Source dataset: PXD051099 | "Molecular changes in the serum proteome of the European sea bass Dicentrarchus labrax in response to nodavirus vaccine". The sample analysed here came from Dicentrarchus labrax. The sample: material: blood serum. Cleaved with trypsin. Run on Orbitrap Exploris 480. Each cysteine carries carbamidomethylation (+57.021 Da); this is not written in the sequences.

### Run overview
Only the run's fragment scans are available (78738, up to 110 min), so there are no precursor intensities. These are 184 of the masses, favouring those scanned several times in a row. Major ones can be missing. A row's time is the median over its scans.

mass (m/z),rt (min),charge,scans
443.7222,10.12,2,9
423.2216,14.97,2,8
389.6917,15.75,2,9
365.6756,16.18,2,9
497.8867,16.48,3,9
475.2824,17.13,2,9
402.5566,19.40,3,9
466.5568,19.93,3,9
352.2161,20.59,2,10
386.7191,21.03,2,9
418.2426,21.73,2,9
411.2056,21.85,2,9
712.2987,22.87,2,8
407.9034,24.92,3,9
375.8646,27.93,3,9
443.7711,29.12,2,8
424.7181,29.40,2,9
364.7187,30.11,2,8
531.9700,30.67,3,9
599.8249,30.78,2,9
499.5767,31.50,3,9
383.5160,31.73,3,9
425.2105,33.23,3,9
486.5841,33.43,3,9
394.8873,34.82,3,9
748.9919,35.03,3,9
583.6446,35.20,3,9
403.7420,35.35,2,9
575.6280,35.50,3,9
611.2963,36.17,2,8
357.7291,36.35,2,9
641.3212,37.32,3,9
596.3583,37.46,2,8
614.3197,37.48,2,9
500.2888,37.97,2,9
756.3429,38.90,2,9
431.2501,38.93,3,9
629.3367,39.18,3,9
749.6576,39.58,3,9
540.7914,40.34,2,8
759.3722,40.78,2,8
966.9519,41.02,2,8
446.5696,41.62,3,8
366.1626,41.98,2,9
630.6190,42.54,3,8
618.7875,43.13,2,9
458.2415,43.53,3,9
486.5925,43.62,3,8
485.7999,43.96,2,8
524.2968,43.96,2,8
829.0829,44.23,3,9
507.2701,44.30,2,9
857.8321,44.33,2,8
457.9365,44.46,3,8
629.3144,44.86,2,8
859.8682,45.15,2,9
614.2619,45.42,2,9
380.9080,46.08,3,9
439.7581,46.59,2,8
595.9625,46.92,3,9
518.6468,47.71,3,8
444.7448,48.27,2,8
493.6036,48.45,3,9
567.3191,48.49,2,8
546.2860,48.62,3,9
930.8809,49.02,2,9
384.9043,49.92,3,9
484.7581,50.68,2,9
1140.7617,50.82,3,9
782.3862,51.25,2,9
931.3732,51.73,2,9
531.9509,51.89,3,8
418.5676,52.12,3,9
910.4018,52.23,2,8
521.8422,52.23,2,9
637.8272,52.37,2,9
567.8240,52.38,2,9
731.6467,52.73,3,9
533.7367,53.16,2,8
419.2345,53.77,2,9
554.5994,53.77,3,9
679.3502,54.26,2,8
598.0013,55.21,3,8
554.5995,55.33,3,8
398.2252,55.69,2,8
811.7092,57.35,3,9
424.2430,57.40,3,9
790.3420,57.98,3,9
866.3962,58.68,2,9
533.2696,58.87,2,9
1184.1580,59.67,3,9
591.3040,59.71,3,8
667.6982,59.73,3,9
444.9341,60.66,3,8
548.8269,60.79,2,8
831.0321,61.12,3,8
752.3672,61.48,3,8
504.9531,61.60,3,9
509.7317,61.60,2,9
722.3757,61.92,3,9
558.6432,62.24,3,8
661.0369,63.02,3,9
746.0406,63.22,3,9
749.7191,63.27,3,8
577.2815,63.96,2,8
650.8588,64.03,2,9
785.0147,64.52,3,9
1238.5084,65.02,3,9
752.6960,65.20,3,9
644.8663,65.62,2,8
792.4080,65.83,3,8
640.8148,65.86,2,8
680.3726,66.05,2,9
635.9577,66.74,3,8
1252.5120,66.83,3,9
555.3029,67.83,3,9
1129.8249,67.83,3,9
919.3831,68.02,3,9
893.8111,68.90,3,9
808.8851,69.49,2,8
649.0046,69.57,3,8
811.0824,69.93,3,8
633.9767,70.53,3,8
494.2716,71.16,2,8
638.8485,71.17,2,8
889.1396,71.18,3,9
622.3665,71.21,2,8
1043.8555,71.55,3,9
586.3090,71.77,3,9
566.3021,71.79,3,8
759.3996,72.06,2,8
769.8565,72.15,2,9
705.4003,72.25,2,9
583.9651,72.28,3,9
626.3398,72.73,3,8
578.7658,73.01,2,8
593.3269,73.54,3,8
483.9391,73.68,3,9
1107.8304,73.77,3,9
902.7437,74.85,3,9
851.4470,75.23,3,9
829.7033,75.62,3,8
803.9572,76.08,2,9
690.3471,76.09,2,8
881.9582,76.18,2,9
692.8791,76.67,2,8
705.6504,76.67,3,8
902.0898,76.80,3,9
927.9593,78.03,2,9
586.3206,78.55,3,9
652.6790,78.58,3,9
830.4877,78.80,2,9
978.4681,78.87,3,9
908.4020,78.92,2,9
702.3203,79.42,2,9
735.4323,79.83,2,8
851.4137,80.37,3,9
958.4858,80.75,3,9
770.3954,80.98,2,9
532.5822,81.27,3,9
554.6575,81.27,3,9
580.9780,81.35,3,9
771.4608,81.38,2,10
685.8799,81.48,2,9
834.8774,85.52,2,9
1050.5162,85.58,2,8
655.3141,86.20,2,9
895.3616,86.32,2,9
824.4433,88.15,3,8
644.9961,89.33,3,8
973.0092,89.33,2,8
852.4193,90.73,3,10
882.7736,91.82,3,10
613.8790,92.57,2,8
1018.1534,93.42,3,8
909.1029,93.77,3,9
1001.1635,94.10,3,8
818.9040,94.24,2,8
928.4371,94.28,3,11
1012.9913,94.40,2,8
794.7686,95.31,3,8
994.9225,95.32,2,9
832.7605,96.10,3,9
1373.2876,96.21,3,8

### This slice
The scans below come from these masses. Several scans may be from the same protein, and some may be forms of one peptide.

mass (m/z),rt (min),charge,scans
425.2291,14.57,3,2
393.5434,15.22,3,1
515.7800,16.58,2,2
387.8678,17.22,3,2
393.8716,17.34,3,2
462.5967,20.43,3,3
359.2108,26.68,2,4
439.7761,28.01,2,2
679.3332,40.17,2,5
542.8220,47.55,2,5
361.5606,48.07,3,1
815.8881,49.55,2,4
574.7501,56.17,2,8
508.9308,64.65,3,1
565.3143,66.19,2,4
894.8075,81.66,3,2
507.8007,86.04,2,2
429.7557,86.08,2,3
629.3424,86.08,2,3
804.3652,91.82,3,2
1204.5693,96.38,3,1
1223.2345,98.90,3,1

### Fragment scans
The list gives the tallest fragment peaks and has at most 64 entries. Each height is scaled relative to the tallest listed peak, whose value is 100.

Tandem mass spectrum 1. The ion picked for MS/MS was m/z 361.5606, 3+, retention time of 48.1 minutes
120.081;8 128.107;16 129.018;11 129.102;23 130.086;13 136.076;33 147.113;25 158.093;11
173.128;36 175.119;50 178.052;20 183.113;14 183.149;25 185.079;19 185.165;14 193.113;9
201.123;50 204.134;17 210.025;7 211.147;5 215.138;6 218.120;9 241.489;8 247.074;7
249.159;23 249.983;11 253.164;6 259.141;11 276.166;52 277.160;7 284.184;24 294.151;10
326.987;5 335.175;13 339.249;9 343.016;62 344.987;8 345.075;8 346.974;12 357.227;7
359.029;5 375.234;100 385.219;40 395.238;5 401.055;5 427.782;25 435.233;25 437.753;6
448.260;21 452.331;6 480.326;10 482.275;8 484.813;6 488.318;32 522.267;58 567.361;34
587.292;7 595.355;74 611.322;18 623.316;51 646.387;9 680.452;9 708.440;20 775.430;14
Peak labels:
* 175.119 = y(1)
* 276.166 = y(2)
* 375.234 = y(3)
* 488.318 = y(4)
* 427.782 = y(7)++
* 385.219 = b(3)
* 193.113 = b(3)++
* 482.275 = b(4)
* 595.355 = b(5)
* 708.440 = b(6)
* 158.093 = y(1)-NH3
* 259.141 = y(2)-NH3
* 201.123 = a(2)
* 357.227 = a(3)
* 567.361 = a(5)
* 480.326 = internal-LRPL
Ranking:
#1 DLRPLLVTR [near certain]
From: Glutaminyl-peptide cyclotransferase (qpct, A0A8C4DFC9)

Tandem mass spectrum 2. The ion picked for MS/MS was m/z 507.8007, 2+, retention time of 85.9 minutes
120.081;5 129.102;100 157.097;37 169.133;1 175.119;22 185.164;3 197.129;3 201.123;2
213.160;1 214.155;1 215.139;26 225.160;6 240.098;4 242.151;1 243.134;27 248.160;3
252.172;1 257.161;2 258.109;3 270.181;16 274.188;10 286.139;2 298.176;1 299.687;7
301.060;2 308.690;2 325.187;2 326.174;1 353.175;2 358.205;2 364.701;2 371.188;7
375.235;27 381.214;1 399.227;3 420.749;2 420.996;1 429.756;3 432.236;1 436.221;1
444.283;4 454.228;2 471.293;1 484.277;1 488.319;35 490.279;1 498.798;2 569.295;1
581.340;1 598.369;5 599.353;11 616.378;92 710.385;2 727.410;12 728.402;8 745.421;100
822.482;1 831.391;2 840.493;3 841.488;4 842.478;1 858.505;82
Peak labels:
* 175.119 = y(1)
* 274.188 = y(2)
* 375.235 = y(3)
* 488.319 = y(4)
* 616.378 = y(5)
* 308.690 = y(5)++
* 745.421 = y(6)
* 858.505 = y(7)
* 429.756 = y(7)++
* 157.097 = b(2)
* 270.181 = b(3)
* 399.227 = b(4)
* 257.161 = y(2)-NH3
* 358.205 = y(3)-NH3
* 471.293 = y(4)-NH3
* 598.369 = y(5)-H2O
* 599.353 = y(5)-NH3
* 299.687 = y(5)-H2O++
* 727.410 = y(6)-H2O
* 364.701 = y(6)-NH3++
* 420.749 = y(7)-H2O++
* 252.172 = b(3)-H2O
* 381.214 = b(4)-H2O
* 129.102 = a(2)
* 498.798 = parent-H2O++
* 185.164 = internal-VL-CO
* 197.129 = internal-LT-H2O
* 201.123 = internal-TV
* 213.160 = internal-VL
* 214.155 = internal-QL-CO
* 215.139 = internal-LT
* 240.098 = internal-EQ-H2O
* 242.151 = internal-QL
* 243.134 = internal-LE
* 258.109 = internal-EQ
* 484.277 = internal-LEQL
Ranking:
#1 GVLEQLTVR [near certain]
From: C1q domain-containing protein (LOC127368403, A0A8C4E9R9)

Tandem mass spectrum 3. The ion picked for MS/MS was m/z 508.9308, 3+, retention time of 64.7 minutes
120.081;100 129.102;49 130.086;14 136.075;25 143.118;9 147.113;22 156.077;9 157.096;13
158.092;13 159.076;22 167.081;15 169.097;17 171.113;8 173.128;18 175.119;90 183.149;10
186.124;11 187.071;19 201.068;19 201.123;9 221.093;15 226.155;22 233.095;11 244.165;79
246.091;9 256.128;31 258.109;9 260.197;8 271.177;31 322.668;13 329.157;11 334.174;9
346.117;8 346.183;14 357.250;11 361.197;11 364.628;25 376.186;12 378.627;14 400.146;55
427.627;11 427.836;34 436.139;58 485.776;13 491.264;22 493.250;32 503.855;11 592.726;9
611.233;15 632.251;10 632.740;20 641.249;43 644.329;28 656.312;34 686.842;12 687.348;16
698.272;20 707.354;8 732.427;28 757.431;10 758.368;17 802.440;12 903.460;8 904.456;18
Peak labels: none made
Ranking: no peptide assigned

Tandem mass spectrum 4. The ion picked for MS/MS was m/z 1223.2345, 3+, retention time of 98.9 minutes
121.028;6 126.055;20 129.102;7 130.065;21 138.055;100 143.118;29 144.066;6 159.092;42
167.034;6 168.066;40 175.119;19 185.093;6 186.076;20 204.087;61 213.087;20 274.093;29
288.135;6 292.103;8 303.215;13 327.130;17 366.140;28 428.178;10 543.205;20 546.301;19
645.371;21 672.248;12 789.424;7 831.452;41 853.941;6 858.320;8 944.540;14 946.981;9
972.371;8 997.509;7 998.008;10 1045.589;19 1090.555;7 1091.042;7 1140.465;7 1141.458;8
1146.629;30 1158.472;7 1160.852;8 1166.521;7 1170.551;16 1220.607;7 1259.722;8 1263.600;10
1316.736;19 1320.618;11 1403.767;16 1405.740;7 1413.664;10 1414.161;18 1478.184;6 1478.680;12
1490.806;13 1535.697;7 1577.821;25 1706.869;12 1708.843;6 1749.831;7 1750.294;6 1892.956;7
Peak labels:
* 175.119 = y(1)
* 303.215 = y(2)
* 546.301 = y(4)
* 645.371 = y(5)
* 831.452 = y(6)
* 944.540 = y(7)
* 1045.589 = y(8)
* 1146.629 = y(9)
* 1259.722 = y(10)
* 1316.736 = y(11)
* 1403.767 = y(12)
* 1490.806 = y(13)
* 1577.821 = y(14)
* 789.424 = y(14)++
* 1706.869 = y(15)
* 853.941 = y(15)++
* 1892.956 = y(16)
* 946.981 = y(16)++
* 997.509 = y(17)++
* 1090.555 = y(18)++
* 1170.551 = y(19)++
* 1263.600 = y(21)++
* 1320.618 = y(22)++
* 1413.664 = y(23)++
* 1478.184 = y(24)++
* 1535.697 = y(25)++
* 143.118 = a(2)
* 185.093 = internal-PD-CO
* 213.087 = internal-PD
* 288.135 = internal-WT
* 327.130 = internal-PDN
* 428.178 = internal-PDNT
* 543.205 = internal-PDNTD
* 672.248 = internal-PDNTDE
* 159.092 = imm(W)
* 998.008 = y(17)++ isotope
* 1414.161 = y(23)++ isotope
* 1478.680 = y(24)++ isotope
Ranking:
#1 GLPDNTDEWNSVCWTWESSSGLTTLWVNEKR [near certain]
From: Pentraxin family member (LOC127373085, A0A8C4HUZ1)

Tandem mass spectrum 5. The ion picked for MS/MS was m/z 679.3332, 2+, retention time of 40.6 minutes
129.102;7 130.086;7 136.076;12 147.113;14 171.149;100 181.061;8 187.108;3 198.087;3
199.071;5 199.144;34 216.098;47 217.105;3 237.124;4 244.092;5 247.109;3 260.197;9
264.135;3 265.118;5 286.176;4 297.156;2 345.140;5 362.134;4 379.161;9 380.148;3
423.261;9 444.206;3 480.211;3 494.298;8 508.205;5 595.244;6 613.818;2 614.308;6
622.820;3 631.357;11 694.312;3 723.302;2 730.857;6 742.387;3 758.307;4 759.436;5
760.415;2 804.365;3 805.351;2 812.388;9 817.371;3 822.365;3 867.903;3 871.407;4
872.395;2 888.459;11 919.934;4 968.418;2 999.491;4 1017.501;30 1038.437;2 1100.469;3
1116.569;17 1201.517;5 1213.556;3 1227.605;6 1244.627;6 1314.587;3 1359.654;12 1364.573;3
Peak labels: none made
Ranking: unidentified

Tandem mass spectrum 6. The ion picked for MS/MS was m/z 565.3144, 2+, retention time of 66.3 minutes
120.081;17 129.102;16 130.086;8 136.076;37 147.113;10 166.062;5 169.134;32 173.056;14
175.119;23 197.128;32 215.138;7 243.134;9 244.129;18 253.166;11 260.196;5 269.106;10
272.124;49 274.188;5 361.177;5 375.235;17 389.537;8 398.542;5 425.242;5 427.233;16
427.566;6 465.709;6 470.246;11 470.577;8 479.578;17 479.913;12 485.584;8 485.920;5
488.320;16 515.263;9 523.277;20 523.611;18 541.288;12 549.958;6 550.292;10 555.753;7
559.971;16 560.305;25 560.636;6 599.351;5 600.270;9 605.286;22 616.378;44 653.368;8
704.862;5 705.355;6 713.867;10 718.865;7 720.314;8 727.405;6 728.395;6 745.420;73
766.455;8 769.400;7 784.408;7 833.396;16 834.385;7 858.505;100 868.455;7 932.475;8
Relative to scan 2, the neutral mass is about 115.03 Da heavier. Recurring here: scan 2's y(1), y(2), y(3), y(4), y(5), y(6) and y(7). Shifted by that mass: that scan's b(2) to 272.124 (b(3) here).
Peak labels:
* 175.119 = y(1)
* 274.188 = y(2)
* 375.235 = y(3)
* 488.320 = y(4)
* 616.378 = y(5)
* 745.420 = y(6)
* 858.505 = y(7)
* 173.056 = b(2)
* 272.124 = b(3)
* 599.351 = y(5)-NH3
* 727.405 = y(6)-H2O
* 728.395 = y(6)-NH3
* 244.129 = a(3)
Ranking:
#1 DGVLEQLTVR [near certain]
From: C1q domain-containing protein (LOC127368403, A0A8C4E9R9)

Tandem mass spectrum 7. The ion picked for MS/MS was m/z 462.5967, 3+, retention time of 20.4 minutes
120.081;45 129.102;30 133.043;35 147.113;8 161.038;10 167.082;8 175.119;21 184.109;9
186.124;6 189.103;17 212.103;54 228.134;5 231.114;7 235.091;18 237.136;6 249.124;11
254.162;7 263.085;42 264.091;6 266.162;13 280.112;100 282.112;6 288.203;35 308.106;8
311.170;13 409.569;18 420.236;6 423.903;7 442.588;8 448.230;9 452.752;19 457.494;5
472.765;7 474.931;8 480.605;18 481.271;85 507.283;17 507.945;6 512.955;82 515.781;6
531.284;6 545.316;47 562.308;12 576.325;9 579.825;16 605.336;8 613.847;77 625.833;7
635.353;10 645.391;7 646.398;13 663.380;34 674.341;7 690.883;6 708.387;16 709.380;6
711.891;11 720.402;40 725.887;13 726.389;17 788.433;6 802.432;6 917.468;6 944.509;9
Peak labels:
* 175.119 = y(1)
* 531.284 = y(4)
* 788.433 = y(6)
* 917.468 = y(7)
* 515.781 = y(8)++
* 579.825 = y(9)++
* 228.134 = b(2)
* 635.353 = y(10)-NH3++
Ranking:
#1 VQKLEKELQDR [very likely]
From: C1q domain-containing protein (LOC127368403, A0A8C4E9R9)

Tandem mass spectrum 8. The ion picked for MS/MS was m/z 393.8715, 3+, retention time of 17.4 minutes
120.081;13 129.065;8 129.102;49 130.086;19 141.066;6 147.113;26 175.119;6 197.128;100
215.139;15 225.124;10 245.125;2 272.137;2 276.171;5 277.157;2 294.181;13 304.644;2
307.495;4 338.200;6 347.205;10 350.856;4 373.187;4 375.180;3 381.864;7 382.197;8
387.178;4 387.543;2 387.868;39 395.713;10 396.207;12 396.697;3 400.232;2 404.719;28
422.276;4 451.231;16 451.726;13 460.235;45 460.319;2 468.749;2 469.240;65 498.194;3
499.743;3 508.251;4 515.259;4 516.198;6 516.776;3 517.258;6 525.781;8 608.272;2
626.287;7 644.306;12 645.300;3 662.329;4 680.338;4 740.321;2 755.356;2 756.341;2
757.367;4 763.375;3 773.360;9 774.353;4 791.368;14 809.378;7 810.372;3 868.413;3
Peak labels:
* 147.113 = y(1)
* 294.181 = y(2)
* 422.276 = y(3)
* 347.205 = y(5)++
* 404.719 = y(6)++
* 469.240 = y(7)++
* 525.781 = y(8)++
* 350.856 = y(8)+++
* 129.102 = y(1)-H2O
* 130.086 = y(1)-NH3
* 276.171 = y(2)-H2O
* 277.157 = y(2)-NH3
* 338.200 = y(5)-H2O++
* 395.713 = y(6)-H2O++
* 396.207 = y(6)-NH3++
* 460.235 = y(7)-H2O++
* 516.776 = y(8)-H2O++
* 225.124 = b(2)-H2O
* 740.321 = b(6)-H2O
* 868.413 = b(7)-H2O
* 508.251 = b(8)-H2O++
* 215.139 = a(2)
* 387.868 = parent-H2O+++
* 272.137 = internal-DR
* 400.232 = internal-RDK
* 515.259 = internal-DRDK
* 120.081 = imm(F)
Ranking:
#1 ELQ(deam)DRDKFK [near certain]
From: C1q domain-containing protein (LOC127368403, A0A8C4E9R9)

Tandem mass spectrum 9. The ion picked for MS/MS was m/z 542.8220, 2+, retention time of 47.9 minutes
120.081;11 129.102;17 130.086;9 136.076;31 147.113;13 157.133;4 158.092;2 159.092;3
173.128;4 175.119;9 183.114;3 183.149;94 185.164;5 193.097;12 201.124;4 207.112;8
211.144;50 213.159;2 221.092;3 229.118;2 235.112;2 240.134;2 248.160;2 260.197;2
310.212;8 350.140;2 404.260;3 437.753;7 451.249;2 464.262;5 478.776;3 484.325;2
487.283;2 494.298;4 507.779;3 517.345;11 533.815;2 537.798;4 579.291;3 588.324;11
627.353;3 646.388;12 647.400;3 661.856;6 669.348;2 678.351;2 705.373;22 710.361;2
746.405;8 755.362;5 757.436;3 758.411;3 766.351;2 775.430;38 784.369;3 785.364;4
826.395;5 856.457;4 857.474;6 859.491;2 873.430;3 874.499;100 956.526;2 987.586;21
Peak labels: none made
Ranking: unknown

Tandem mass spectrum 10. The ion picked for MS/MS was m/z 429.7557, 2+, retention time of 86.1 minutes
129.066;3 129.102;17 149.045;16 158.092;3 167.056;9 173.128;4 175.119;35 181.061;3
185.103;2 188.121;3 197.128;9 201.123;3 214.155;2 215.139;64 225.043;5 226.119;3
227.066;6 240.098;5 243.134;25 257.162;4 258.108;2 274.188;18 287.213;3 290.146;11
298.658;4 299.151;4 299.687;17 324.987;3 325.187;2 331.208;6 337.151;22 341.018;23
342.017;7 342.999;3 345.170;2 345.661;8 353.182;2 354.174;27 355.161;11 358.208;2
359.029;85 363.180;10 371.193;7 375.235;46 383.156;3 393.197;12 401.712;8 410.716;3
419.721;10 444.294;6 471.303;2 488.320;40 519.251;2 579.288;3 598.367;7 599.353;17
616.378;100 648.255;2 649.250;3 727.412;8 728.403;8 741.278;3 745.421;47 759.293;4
Relative to scan 2, this peptide measures about 156.09 Da lighter. The peaks in common include that scan's y(1), y(2), y(3), y(4), y(5) and y(6). Shifted by that mass: that scan's b(4) to 243.134 (b(2) here).
Peak labels:
* 175.119 = y(1)
* 274.188 = y(2)
* 375.235 = y(3)
* 488.320 = y(4)
* 616.378 = y(5)
* 745.421 = y(6)
* 243.134 = b(2)
* 371.193 = b(3)
* 158.092 = y(1)-NH3
* 257.162 = y(2)-NH3
* 358.208 = y(3)-NH3
* 598.367 = y(5)-H2O
* 599.353 = y(5)-NH3
* 299.687 = y(5)-H2O++
* 727.412 = y(6)-H2O
* 353.182 = b(3)-H2O
* 215.139 = a(2)
* 173.128 = internal-TV-CO
* 201.123 = internal-TV
* 240.098 = internal-EQ-H2O
* 258.108 = internal-EQ
Ranking:
#1 LEQLTVR [near certain]
From: C1q domain-containing protein (LOC127368403, A0A8C4E9R9)

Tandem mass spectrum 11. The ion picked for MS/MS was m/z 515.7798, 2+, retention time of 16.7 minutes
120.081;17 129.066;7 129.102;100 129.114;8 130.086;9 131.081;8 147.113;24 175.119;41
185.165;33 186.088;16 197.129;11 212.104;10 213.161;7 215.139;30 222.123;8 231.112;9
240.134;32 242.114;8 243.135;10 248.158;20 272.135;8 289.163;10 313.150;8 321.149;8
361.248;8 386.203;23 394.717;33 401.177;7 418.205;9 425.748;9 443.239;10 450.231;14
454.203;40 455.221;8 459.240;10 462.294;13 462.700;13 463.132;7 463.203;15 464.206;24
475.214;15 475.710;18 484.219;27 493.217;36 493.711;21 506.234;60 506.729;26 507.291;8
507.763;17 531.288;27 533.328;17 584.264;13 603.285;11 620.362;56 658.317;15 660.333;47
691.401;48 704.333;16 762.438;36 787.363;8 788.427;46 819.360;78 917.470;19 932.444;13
Relative to scan 7, this peptide measures about 355.22 Da lighter. Recurring here: that scan's y(1), y(4), y(6) and y(7).
Peak labels:
* 175.119 = y(1)
* 418.205 = y(3)
* 531.288 = y(4)
* 660.333 = y(5)
* 788.427 = y(6)
* 394.717 = y(6)++
* 917.470 = y(7)
* 459.240 = y(7)++
* 243.135 = b(2)
* 272.135 = y(2)-H2O
* 401.177 = y(3)-NH3
* 386.203 = y(6)-NH3++
* 450.231 = y(7)-H2O++
* 215.139 = a(2)
* 129.114 = imm(R)
Ranking:
#1 LEKELQDR [near certain]
From: C1q domain-containing protein (LOC127368403, A0A8C4E9R9)
Further peaks fit a co-eluting peptide: VLDTNEQGR, charge 2, m/z 516.26; its peaks: b(2) 213.161, y(5) 603.285, y(6) 704.333, y(7) 819.360, y(8) 932.444

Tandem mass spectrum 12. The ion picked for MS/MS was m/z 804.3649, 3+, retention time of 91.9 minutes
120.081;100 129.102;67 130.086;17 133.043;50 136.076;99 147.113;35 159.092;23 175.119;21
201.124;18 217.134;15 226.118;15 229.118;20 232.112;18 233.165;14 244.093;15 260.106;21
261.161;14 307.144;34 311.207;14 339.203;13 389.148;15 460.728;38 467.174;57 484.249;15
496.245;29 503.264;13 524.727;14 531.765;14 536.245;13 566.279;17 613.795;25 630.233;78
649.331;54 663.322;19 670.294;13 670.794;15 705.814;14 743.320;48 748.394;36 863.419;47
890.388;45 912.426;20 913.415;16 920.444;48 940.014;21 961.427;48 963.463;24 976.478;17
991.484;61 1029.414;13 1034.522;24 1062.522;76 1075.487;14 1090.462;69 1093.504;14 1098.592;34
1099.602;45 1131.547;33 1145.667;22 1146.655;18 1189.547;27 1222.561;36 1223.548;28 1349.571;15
Peak labels: none made
Ranking: none found

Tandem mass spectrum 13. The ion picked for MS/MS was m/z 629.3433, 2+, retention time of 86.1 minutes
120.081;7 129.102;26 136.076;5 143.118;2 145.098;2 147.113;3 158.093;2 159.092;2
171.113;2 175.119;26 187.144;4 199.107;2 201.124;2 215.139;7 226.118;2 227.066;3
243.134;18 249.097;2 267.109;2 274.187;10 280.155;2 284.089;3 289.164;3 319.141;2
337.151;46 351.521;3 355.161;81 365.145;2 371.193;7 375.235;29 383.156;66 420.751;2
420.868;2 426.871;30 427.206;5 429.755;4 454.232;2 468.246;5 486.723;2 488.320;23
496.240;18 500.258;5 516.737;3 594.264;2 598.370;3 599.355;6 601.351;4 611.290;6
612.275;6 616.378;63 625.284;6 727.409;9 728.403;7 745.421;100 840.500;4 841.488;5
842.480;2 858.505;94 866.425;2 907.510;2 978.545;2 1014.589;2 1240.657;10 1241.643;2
Relative to scan 6, the neutral mass is about 128.06 Da heavier. The peaks in common include that scan's y(1), y(2), y(3), y(4), y(5), y(6) and y(7).
Peak labels:
* 175.119 = y(1)
* 274.187 = y(2)
* 375.235 = y(3)
* 488.320 = y(4)
* 616.378 = y(5)
* 745.421 = y(6)
* 858.505 = y(7)
* 429.755 = y(7)++
* 1014.589 = y(9)
* 158.093 = y(1)-NH3
* 598.370 = y(5)-H2O
* 599.355 = y(5)-NH3
* 727.409 = y(6)-H2O
* 840.500 = y(7)-H2O
* 420.751 = y(7)-H2O++
* 227.066 = b(2)-NH3
* 284.089 = b(3)-NH3
* 383.156 = b(4)-NH3
* 496.240 = b(5)-NH3
* 625.284 = b(6)-NH3
* 866.425 = b(8)-NH3
* 187.144 = internal-LT-CO
* 201.124 = internal-TV
* 215.139 = internal-LT
* 243.134 = internal-LE
* 371.193 = internal-LEQ
Ranking:
#1 QDGVLEQLTVR [near certain]
From: C1q domain-containing protein (LOC127368403, A0A8C4E9R9)

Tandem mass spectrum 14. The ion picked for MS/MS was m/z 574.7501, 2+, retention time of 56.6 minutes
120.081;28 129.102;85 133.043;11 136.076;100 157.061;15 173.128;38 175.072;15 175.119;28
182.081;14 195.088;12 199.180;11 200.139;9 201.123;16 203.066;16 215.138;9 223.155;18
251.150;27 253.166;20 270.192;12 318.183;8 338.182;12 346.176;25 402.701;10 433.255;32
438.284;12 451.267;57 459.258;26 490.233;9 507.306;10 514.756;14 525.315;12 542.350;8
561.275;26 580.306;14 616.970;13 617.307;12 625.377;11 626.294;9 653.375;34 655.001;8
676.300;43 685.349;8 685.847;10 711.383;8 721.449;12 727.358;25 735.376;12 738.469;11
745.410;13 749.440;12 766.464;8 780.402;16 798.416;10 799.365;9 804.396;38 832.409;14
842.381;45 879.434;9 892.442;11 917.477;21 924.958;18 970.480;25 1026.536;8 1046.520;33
Peak labels:
* 182.081 = y(1)
* 799.365 = y(6)
* 203.066 = b(2)
* 175.072 = a(2)
* 120.081 = imm(F)
* 133.043 = imm(C(cam))
* 136.076 = imm(Y)
Ranking:
#1 SDFDKLTCY [very likely]
From: Pentraxin family member (LOC127373085, A0A8C4HUZ1)

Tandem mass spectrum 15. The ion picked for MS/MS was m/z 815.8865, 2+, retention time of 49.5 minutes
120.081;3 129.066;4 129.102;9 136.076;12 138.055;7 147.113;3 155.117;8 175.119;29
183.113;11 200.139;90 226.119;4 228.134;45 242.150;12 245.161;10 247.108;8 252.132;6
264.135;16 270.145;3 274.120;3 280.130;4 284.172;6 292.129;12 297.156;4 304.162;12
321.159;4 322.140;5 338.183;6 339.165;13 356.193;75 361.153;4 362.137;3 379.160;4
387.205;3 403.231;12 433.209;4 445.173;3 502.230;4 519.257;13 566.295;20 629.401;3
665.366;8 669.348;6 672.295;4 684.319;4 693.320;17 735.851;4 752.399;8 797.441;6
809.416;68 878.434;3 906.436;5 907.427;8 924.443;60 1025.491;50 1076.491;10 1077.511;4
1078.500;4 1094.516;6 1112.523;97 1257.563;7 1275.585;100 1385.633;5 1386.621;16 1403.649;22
Peak labels:
* 175.119 = y(1)
* 304.162 = y(2)
* 403.231 = y(3)
* 566.295 = y(4)
* 665.366 = y(5)
* 752.399 = y(6)
* 809.416 = y(7)
* 924.443 = y(8)
* 1025.491 = y(9)
* 1112.523 = y(10)
* 1275.585 = y(11)
* 1403.649 = y(12)
* 228.134 = b(2)
* 356.193 = b(3)
* 519.257 = b(4)
* 906.436 = y(8)-H2O
* 1094.516 = y(10)-H2O
* 1385.633 = y(12)-H2O
* 1386.621 = y(12)-NH3
* 693.320 = y(12)-H2O++
* 338.183 = b(3)-H2O
* 339.165 = b(3)-NH3
* 502.230 = b(4)-NH3
* 200.139 = a(2)
* 242.150 = internal-LQ
* 264.135 = internal-QY-CO
* 292.129 = internal-QY
* 361.153 = internal-QYS-H2O
* 379.160 = internal-QYS
* 136.076 = imm(Y)
Ranking:
#1 NLQYSTN(deam)GSVYVER [near certain]
From: Pentraxin family member (LOC127373085, A0A8C4HUZ1)

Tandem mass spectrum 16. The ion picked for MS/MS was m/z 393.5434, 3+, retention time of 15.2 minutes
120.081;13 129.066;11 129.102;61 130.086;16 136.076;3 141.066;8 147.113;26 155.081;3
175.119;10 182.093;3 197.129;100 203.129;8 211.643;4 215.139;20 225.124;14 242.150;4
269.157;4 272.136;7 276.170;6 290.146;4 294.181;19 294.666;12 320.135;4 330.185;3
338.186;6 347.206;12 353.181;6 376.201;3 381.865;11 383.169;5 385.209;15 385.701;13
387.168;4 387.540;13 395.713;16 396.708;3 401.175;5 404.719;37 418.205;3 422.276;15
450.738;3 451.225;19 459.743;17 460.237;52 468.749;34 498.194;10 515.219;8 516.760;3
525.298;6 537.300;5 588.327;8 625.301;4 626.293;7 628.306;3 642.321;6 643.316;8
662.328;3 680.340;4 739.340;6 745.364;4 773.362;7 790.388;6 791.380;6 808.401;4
Relative to scan 8, this peptide measures about 0.98 Da lighter. The peaks in common include scan 8's y(1), y(2), y(3), y(5)++ and y(6)++. Shifted by that mass, divided by the ion's charge: that scan's y(7)++ to 468.749.
Peak labels:
* 147.113 = y(1)
* 294.181 = y(2)
* 422.276 = y(3)
* 211.643 = y(3)++
* 537.300 = y(4)
* 269.157 = y(4)++
* 347.206 = y(5)++
* 404.719 = y(6)++
* 468.749 = y(7)++
* 642.321 = b(5)
* 516.760 = b(8)++
* 129.102 = y(1)-H2O
* 130.086 = y(1)-NH3
* 276.170 = y(2)-H2O
* 203.129 = y(3)-NH3++
* 395.713 = y(6)-H2O++
* 459.743 = y(7)-H2O++
* 460.237 = y(7)-NH3++
* 225.124 = b(2)-H2O
* 353.181 = b(3)-H2O
* 739.340 = b(6)-H2O
* 215.139 = a(2)
* 387.540 = parent-H2O+++
* 242.150 = internal-LQ
* 272.136 = internal-DR
* 515.219 = internal-QDRD
* 120.081 = imm(F)
Ranking:
#1 ELQDRDKFK [near certain]
From: C1q domain-containing protein (LOC127368403, A0A8C4E9R9)

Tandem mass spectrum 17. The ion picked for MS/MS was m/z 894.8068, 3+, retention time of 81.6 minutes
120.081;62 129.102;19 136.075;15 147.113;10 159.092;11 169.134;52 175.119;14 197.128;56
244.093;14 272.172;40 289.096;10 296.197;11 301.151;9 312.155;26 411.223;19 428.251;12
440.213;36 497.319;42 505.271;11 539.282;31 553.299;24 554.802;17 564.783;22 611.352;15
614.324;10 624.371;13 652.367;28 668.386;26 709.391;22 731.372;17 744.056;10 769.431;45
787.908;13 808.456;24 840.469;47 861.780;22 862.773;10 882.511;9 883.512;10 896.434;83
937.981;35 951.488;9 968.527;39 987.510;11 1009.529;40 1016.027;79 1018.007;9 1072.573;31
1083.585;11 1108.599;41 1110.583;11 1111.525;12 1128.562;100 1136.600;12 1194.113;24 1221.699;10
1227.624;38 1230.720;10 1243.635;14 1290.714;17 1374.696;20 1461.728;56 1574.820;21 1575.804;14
Peak labels:
* 175.119 = y(1)
* 272.172 = y(2)
* 497.319 = y(4)
* 668.386 = y(6)
* 769.431 = y(7)
* 840.469 = y(8)
* 968.527 = y(9)
* 1128.562 = y(10)
* 564.783 = y(10)++
* 1227.624 = y(11)
* 614.324 = y(11)++
* 1374.696 = y(12)
* 1461.728 = y(13)
* 731.372 = y(13)++
* 1574.820 = y(14)
* 787.908 = y(14)++
* 937.981 = y(18)++
* 987.510 = y(19)++
* 1016.027 = y(20)++
* 1072.573 = y(21)++
* 1136.600 = y(22)++
* 1194.113 = y(23)++
* 1243.635 = y(24)++
* 861.780 = y(25)+++
* 197.128 = b(2)
* 296.197 = b(3)
* 411.223 = b(4)
* 539.282 = b(5)
* 652.367 = b(6)
* 709.391 = b(7)
* 808.456 = b(8)
* 1009.529 = b(11)
* 1108.599 = b(12)
* 1111.525 = y(10)-NH3
* 1290.714 = b(14)-H2O
* 169.134 = a(2)
* 624.371 = a(6)
* 244.093 = internal-DQ
* 289.096 = internal-CQ
* 301.151 = internal-QAT
* 312.155 = internal-PVD
* 440.213 = internal-PVDQ
* 553.299 = internal-PVDQI
* 120.081 = imm(F)
Ranking:
#1 VPVDQIGVSGGVISFVCQATGNPKPR [very likely]
#2 PVVDQIGVSGGVISFVCQATGNPKPR [long shot]
From: Ig-like domain-containing protein (A0A8P4JVA3)

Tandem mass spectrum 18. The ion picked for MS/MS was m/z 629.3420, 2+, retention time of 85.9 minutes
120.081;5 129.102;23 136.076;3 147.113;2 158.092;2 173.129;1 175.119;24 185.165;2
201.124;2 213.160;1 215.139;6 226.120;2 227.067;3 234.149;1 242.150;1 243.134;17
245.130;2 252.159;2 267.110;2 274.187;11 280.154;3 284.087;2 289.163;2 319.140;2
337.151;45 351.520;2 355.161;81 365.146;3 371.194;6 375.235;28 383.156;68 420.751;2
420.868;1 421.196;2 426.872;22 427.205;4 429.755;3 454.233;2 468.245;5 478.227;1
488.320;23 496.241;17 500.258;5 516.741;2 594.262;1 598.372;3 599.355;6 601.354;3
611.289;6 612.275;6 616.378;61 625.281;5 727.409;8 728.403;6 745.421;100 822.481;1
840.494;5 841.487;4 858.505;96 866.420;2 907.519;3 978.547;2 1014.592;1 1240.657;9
The same precursor as scan 13 and at about the same time. Shared peaks include scan 13's y(2), y(3), y(4), y(5), y(6), y(7), y(7)++ and y(9).
Peak labels:
* 175.119 = y(1)
* 274.187 = y(2)
* 375.235 = y(3)
* 488.320 = y(4)
* 616.378 = y(5)
* 745.421 = y(6)
* 858.505 = y(7)
* 429.755 = y(7)++
* 1014.592 = y(9)
* 158.092 = y(1)-NH3
* 598.372 = y(5)-H2O
* 599.355 = y(5)-NH3
* 727.409 = y(6)-H2O
* 840.494 = y(7)-H2O
* 420.751 = y(7)-H2O++
* 227.067 = b(2)-NH3
* 284.087 = b(3)-NH3
* 383.156 = b(4)-NH3
* 496.241 = b(5)-NH3
* 625.281 = b(6)-NH3
* 866.420 = b(8)-NH3
* 173.129 = internal-TV-CO
* 185.165 = internal-VL-CO
* 201.124 = internal-TV
* 213.160 = internal-VL
* 215.139 = internal-LT
* 242.150 = internal-QL
* 243.134 = internal-LE
* 371.194 = internal-LEQ
Ranking:
#1 QDGVLEQLTVR [near certain]
From: C1q domain-containing protein (LOC127368403, A0A8C4E9R9)

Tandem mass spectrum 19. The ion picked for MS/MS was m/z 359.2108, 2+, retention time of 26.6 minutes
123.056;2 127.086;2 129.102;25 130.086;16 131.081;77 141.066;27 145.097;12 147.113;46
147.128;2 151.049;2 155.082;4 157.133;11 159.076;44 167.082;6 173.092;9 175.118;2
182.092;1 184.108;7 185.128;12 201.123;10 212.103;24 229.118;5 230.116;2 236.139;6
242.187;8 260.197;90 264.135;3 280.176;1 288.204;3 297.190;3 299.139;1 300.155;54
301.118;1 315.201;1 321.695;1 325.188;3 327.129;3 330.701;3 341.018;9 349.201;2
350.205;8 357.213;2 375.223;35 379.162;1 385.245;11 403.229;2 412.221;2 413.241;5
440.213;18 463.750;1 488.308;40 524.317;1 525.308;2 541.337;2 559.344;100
Peak labels:
* 147.113 = y(1)
* 260.197 = y(2)
* 375.223 = y(3)
* 488.308 = y(4)
* 559.344 = y(5)
* 280.176 = y(5)++
* 330.701 = y(6)++
* 159.076 = b(2)
* 230.116 = b(3)
* 129.102 = y(1)-H2O
* 130.086 = y(1)-NH3
* 242.187 = y(2)-H2O
* 357.213 = y(3)-H2O
* 541.337 = y(5)-H2O
* 321.695 = y(6)-H2O++
* 141.066 = b(2)-H2O
* 212.103 = b(3)-H2O
* 325.188 = b(4)-H2O
* 440.213 = b(5)-H2O
* 131.081 = a(2)
* 350.205 = parent-H2O++
* 145.097 = internal-TA-CO
* 155.082 = internal-TA-H2O
* 157.133 = internal-AL-CO
* 173.092 = internal-TA
* 185.128 = internal-AL
* 201.123 = internal-LD-CO
* 229.118 = internal-LD
* 300.155 = internal-ALD
* 413.241 = internal-ALDI
Ranking:
#1 GTALDIK [near certain]
From: Pentraxin family member (LOC127373085, A0A8C4HUZ1)

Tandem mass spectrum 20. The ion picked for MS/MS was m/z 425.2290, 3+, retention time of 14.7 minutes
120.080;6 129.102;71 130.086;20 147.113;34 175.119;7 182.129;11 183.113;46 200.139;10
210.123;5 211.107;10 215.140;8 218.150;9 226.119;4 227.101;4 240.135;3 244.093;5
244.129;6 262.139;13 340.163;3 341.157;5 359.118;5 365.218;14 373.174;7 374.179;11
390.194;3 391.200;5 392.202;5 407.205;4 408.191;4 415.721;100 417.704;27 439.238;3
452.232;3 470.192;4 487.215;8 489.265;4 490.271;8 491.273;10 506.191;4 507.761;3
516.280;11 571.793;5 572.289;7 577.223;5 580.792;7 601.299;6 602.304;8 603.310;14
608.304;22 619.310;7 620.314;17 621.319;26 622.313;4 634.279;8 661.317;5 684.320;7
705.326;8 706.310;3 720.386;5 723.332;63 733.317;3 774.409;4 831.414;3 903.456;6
Compared with scan 11, this peptide measures about 243.12 Da heavier. Shifted by that mass, divided by the ion's charge: scan 11's y(3) to 661.317 (y(5) here), y(4) to 774.409 (y(6) here), y(5) to 903.456 (y(7) here), y(6)++ to 516.280 (y(8)++ here), y(7)++ to 580.792 (y(9)++ here).
Peak labels:
* 147.113 = y(1)
* 262.139 = y(2)
* 661.317 = y(5)
* 774.409 = y(6)
* 903.456 = y(7)
* 452.232 = y(7)++
* 516.280 = y(8)++
* 580.792 = y(9)++
* 129.102 = y(1)-H2O
* 130.086 = y(1)-NH3
* 244.129 = y(2)-H2O
* 507.761 = y(8)-NH3++
* 571.793 = y(9)-H2O++
* 572.289 = y(9)-NH3++
* 215.140 = a(2)
Ranking:
#1 LEKELQDRDK [very likely]
From: C1q domain-containing protein (LOC127368403, A0A8C4E9R9)
Further peaks fit a co-eluting peptide: KDGADFAK, charge 2, m/z 426.22; its peaks: y(2) 218.150, y(3) 365.218, b(5) 487.215, y(6) 608.304, b(6) 634.279, y(7) 723.332

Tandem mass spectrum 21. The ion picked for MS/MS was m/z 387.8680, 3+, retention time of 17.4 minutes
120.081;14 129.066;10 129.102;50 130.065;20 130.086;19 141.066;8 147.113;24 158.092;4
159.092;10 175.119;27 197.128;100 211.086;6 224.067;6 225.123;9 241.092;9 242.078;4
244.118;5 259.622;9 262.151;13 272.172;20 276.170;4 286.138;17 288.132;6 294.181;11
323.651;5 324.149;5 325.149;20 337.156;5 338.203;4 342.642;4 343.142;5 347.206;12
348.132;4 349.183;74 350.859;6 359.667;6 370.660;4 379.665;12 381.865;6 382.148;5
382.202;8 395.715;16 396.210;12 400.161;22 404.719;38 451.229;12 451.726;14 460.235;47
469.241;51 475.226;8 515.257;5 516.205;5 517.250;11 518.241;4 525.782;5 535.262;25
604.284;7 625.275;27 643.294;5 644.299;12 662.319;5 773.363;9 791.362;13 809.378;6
Compared with scan 16, this peptide measures about 17.03 Da lighter. The peaks in common include that scan's y(1), y(2), y(5)++ and y(6)++. Shifted by that mass, divided by the ion's charge: scan 16's y(7)++ to 460.235.
Peak labels:
* 147.113 = y(1)
* 294.181 = y(2)
* 347.206 = y(5)++
* 404.719 = y(6)++
* 460.235 = y(7)++
* 370.660 = b(6)++
* 129.102 = y(1)-H2O
* 130.086 = y(1)-NH3
* 276.170 = y(2)-H2O
* 338.203 = y(5)-H2O++
* 395.715 = y(6)-H2O++
* 396.210 = y(6)-NH3++
* 451.229 = y(7)-H2O++
* 451.726 = y(7)-NH3++
* 225.123 = b(2)-H2O
* 381.865 = parent-H2O+++
* 515.257 = internal-DRDK
* 120.081 = imm(F)
* 382.202 = parent-H2O+++ isotope
Ranking:
#1 ELQ(-nh3)DRDKFK [likely]
From: C1q domain-containing protein (LOC127368403, A0A8C4E9R9), if the peptide is right

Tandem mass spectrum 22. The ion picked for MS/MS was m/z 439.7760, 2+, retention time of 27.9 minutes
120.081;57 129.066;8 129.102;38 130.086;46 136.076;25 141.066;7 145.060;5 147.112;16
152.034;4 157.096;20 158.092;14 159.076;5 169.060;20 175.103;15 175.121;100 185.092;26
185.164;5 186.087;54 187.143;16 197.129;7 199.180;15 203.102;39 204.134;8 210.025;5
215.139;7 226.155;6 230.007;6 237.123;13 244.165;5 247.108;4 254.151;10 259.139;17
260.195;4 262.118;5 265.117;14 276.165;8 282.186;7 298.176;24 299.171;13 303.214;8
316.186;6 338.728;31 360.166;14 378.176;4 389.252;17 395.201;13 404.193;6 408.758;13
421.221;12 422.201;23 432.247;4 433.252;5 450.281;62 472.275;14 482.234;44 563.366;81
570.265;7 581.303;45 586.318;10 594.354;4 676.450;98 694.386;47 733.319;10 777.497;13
Peak labels:
* 175.121 = y(1)
* 303.214 = y(2)
* 450.281 = y(3)
* 563.366 = y(4)
* 282.186 = y(4)++
* 676.450 = y(5)
* 338.728 = y(5)++
* 777.497 = y(6)
* 389.252 = y(6)++
* 203.102 = b(2)
* 316.186 = b(3)
* 158.092 = y(1)-NH3
* 433.252 = y(3)-NH3
* 185.092 = b(2)-H2O
* 298.176 = b(3)-H2O
* 187.143 = internal-TL-CO
* 197.129 = internal-TL-H2O
* 215.139 = internal-TL
* 120.081 = imm(F)
Ranking:
#1 TTLIFKR [near certain]
From: C1q domain-containing protein (LOC127368403, A0A8C4E9R9)

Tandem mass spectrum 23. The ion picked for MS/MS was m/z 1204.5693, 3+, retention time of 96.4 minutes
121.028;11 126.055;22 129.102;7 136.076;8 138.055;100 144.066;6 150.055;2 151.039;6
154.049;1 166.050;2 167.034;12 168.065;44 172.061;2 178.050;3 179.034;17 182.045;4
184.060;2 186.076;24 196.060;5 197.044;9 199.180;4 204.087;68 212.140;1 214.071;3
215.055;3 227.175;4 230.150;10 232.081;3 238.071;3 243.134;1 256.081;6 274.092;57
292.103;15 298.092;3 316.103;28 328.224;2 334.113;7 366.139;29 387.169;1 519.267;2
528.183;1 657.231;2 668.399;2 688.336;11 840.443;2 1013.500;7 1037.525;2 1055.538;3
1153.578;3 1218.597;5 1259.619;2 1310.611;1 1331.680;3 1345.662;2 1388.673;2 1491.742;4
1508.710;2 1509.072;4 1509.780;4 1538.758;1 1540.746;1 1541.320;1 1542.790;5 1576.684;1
Peak labels:
* 688.336 = y(7)
* 1013.500 = y(10)
* 1388.673 = y(13)
* 1153.578 = y(20)++
* 1259.619 = y(22)++
* 136.076 = imm(Y)
Ranking:
#1 TATM(ox)LCAASGNPDPEITWYKDFLPIDPSASNGR [toss-up]
From: Ig-like domain-containing protein (A0A8P4JVA3), if the peptide is right

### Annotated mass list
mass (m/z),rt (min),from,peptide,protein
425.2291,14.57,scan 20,LEKELQDRDK,C1q domain-containing protein (A0A8C4E9R9)
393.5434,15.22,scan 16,ELQDRDKFK,C1q domain-containing protein (A0A8C4E9R9)
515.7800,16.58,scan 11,LEKELQDR,C1q domain-containing protein (A0A8C4E9R9)
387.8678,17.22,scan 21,ELQ(-nh3)DRDKFK (uncertain),"C1q domain-containing protein (A0A8C4E9R9), if the peptide is right"
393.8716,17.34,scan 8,ELQ(deam)DRDKFK,C1q domain-containing protein (A0A8C4E9R9)
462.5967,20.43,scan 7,VQKLEKELQDR,C1q domain-containing protein (A0A8C4E9R9)
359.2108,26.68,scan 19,GTALDIK,Pentraxin family member (A0A8C4HUZ1)
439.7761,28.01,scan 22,TTLIFKR,C1q domain-containing protein (A0A8C4E9R9)
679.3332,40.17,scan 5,not assigned,-
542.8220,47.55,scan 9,not assigned,-
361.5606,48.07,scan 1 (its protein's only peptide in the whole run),DLRPLLVTR,qpct (rests on one peptide)
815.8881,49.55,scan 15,NLQYSTN(deam)GSVYVER,Pentraxin family member (A0A8C4HUZ1)
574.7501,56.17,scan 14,SDFDKLTCY,Pentraxin family member (A0A8C4HUZ1)
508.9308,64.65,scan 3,not assigned,-
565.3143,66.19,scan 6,DGVLEQLTVR,C1q domain-containing protein (A0A8C4E9R9)
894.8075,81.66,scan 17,VPVDQIGVSGGVISFVCQATGNPKPR,Ig-like domain-containing protein (A0A8P4JVA3)
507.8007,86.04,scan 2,GVLEQLTVR,C1q domain-containing protein (A0A8C4E9R9)
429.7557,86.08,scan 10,LEQLTVR,C1q domain-containing protein (A0A8C4E9R9)
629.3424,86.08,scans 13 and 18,QDGVLEQLTVR,C1q domain-containing protein (A0A8C4E9R9)
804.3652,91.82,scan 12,not assigned,-
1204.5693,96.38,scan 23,TATM(ox)LCAASGNPDPEITWYKDFLPIDPSASNGR (uncertain),"Ig-like domain-containing protein (A0A8P4JVA3), if the peptide is right"
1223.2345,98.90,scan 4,GLPDNTDEWNSVCWTWESSSGLTTLWVNEKR,Pentraxin family member (A0A8C4HUZ1)

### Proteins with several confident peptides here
- Scans 2, 6, 7, 8, 10, 11, 13, 16, 18, 20 and 22: 9 peptides of C1q domain-containing protein (LOC127368403, A0A8C4E9R9). These scans cover residues 26-51 and 74-80 of its 182 residues. Scan 21 may belong here too.
- Scans 4, 14, 15 and 19: 4 peptides of Pentraxin family member (LOC127373085, A0A8C4HUZ1). These scans cover residues 94-131 and 206-228 of its 228 residues.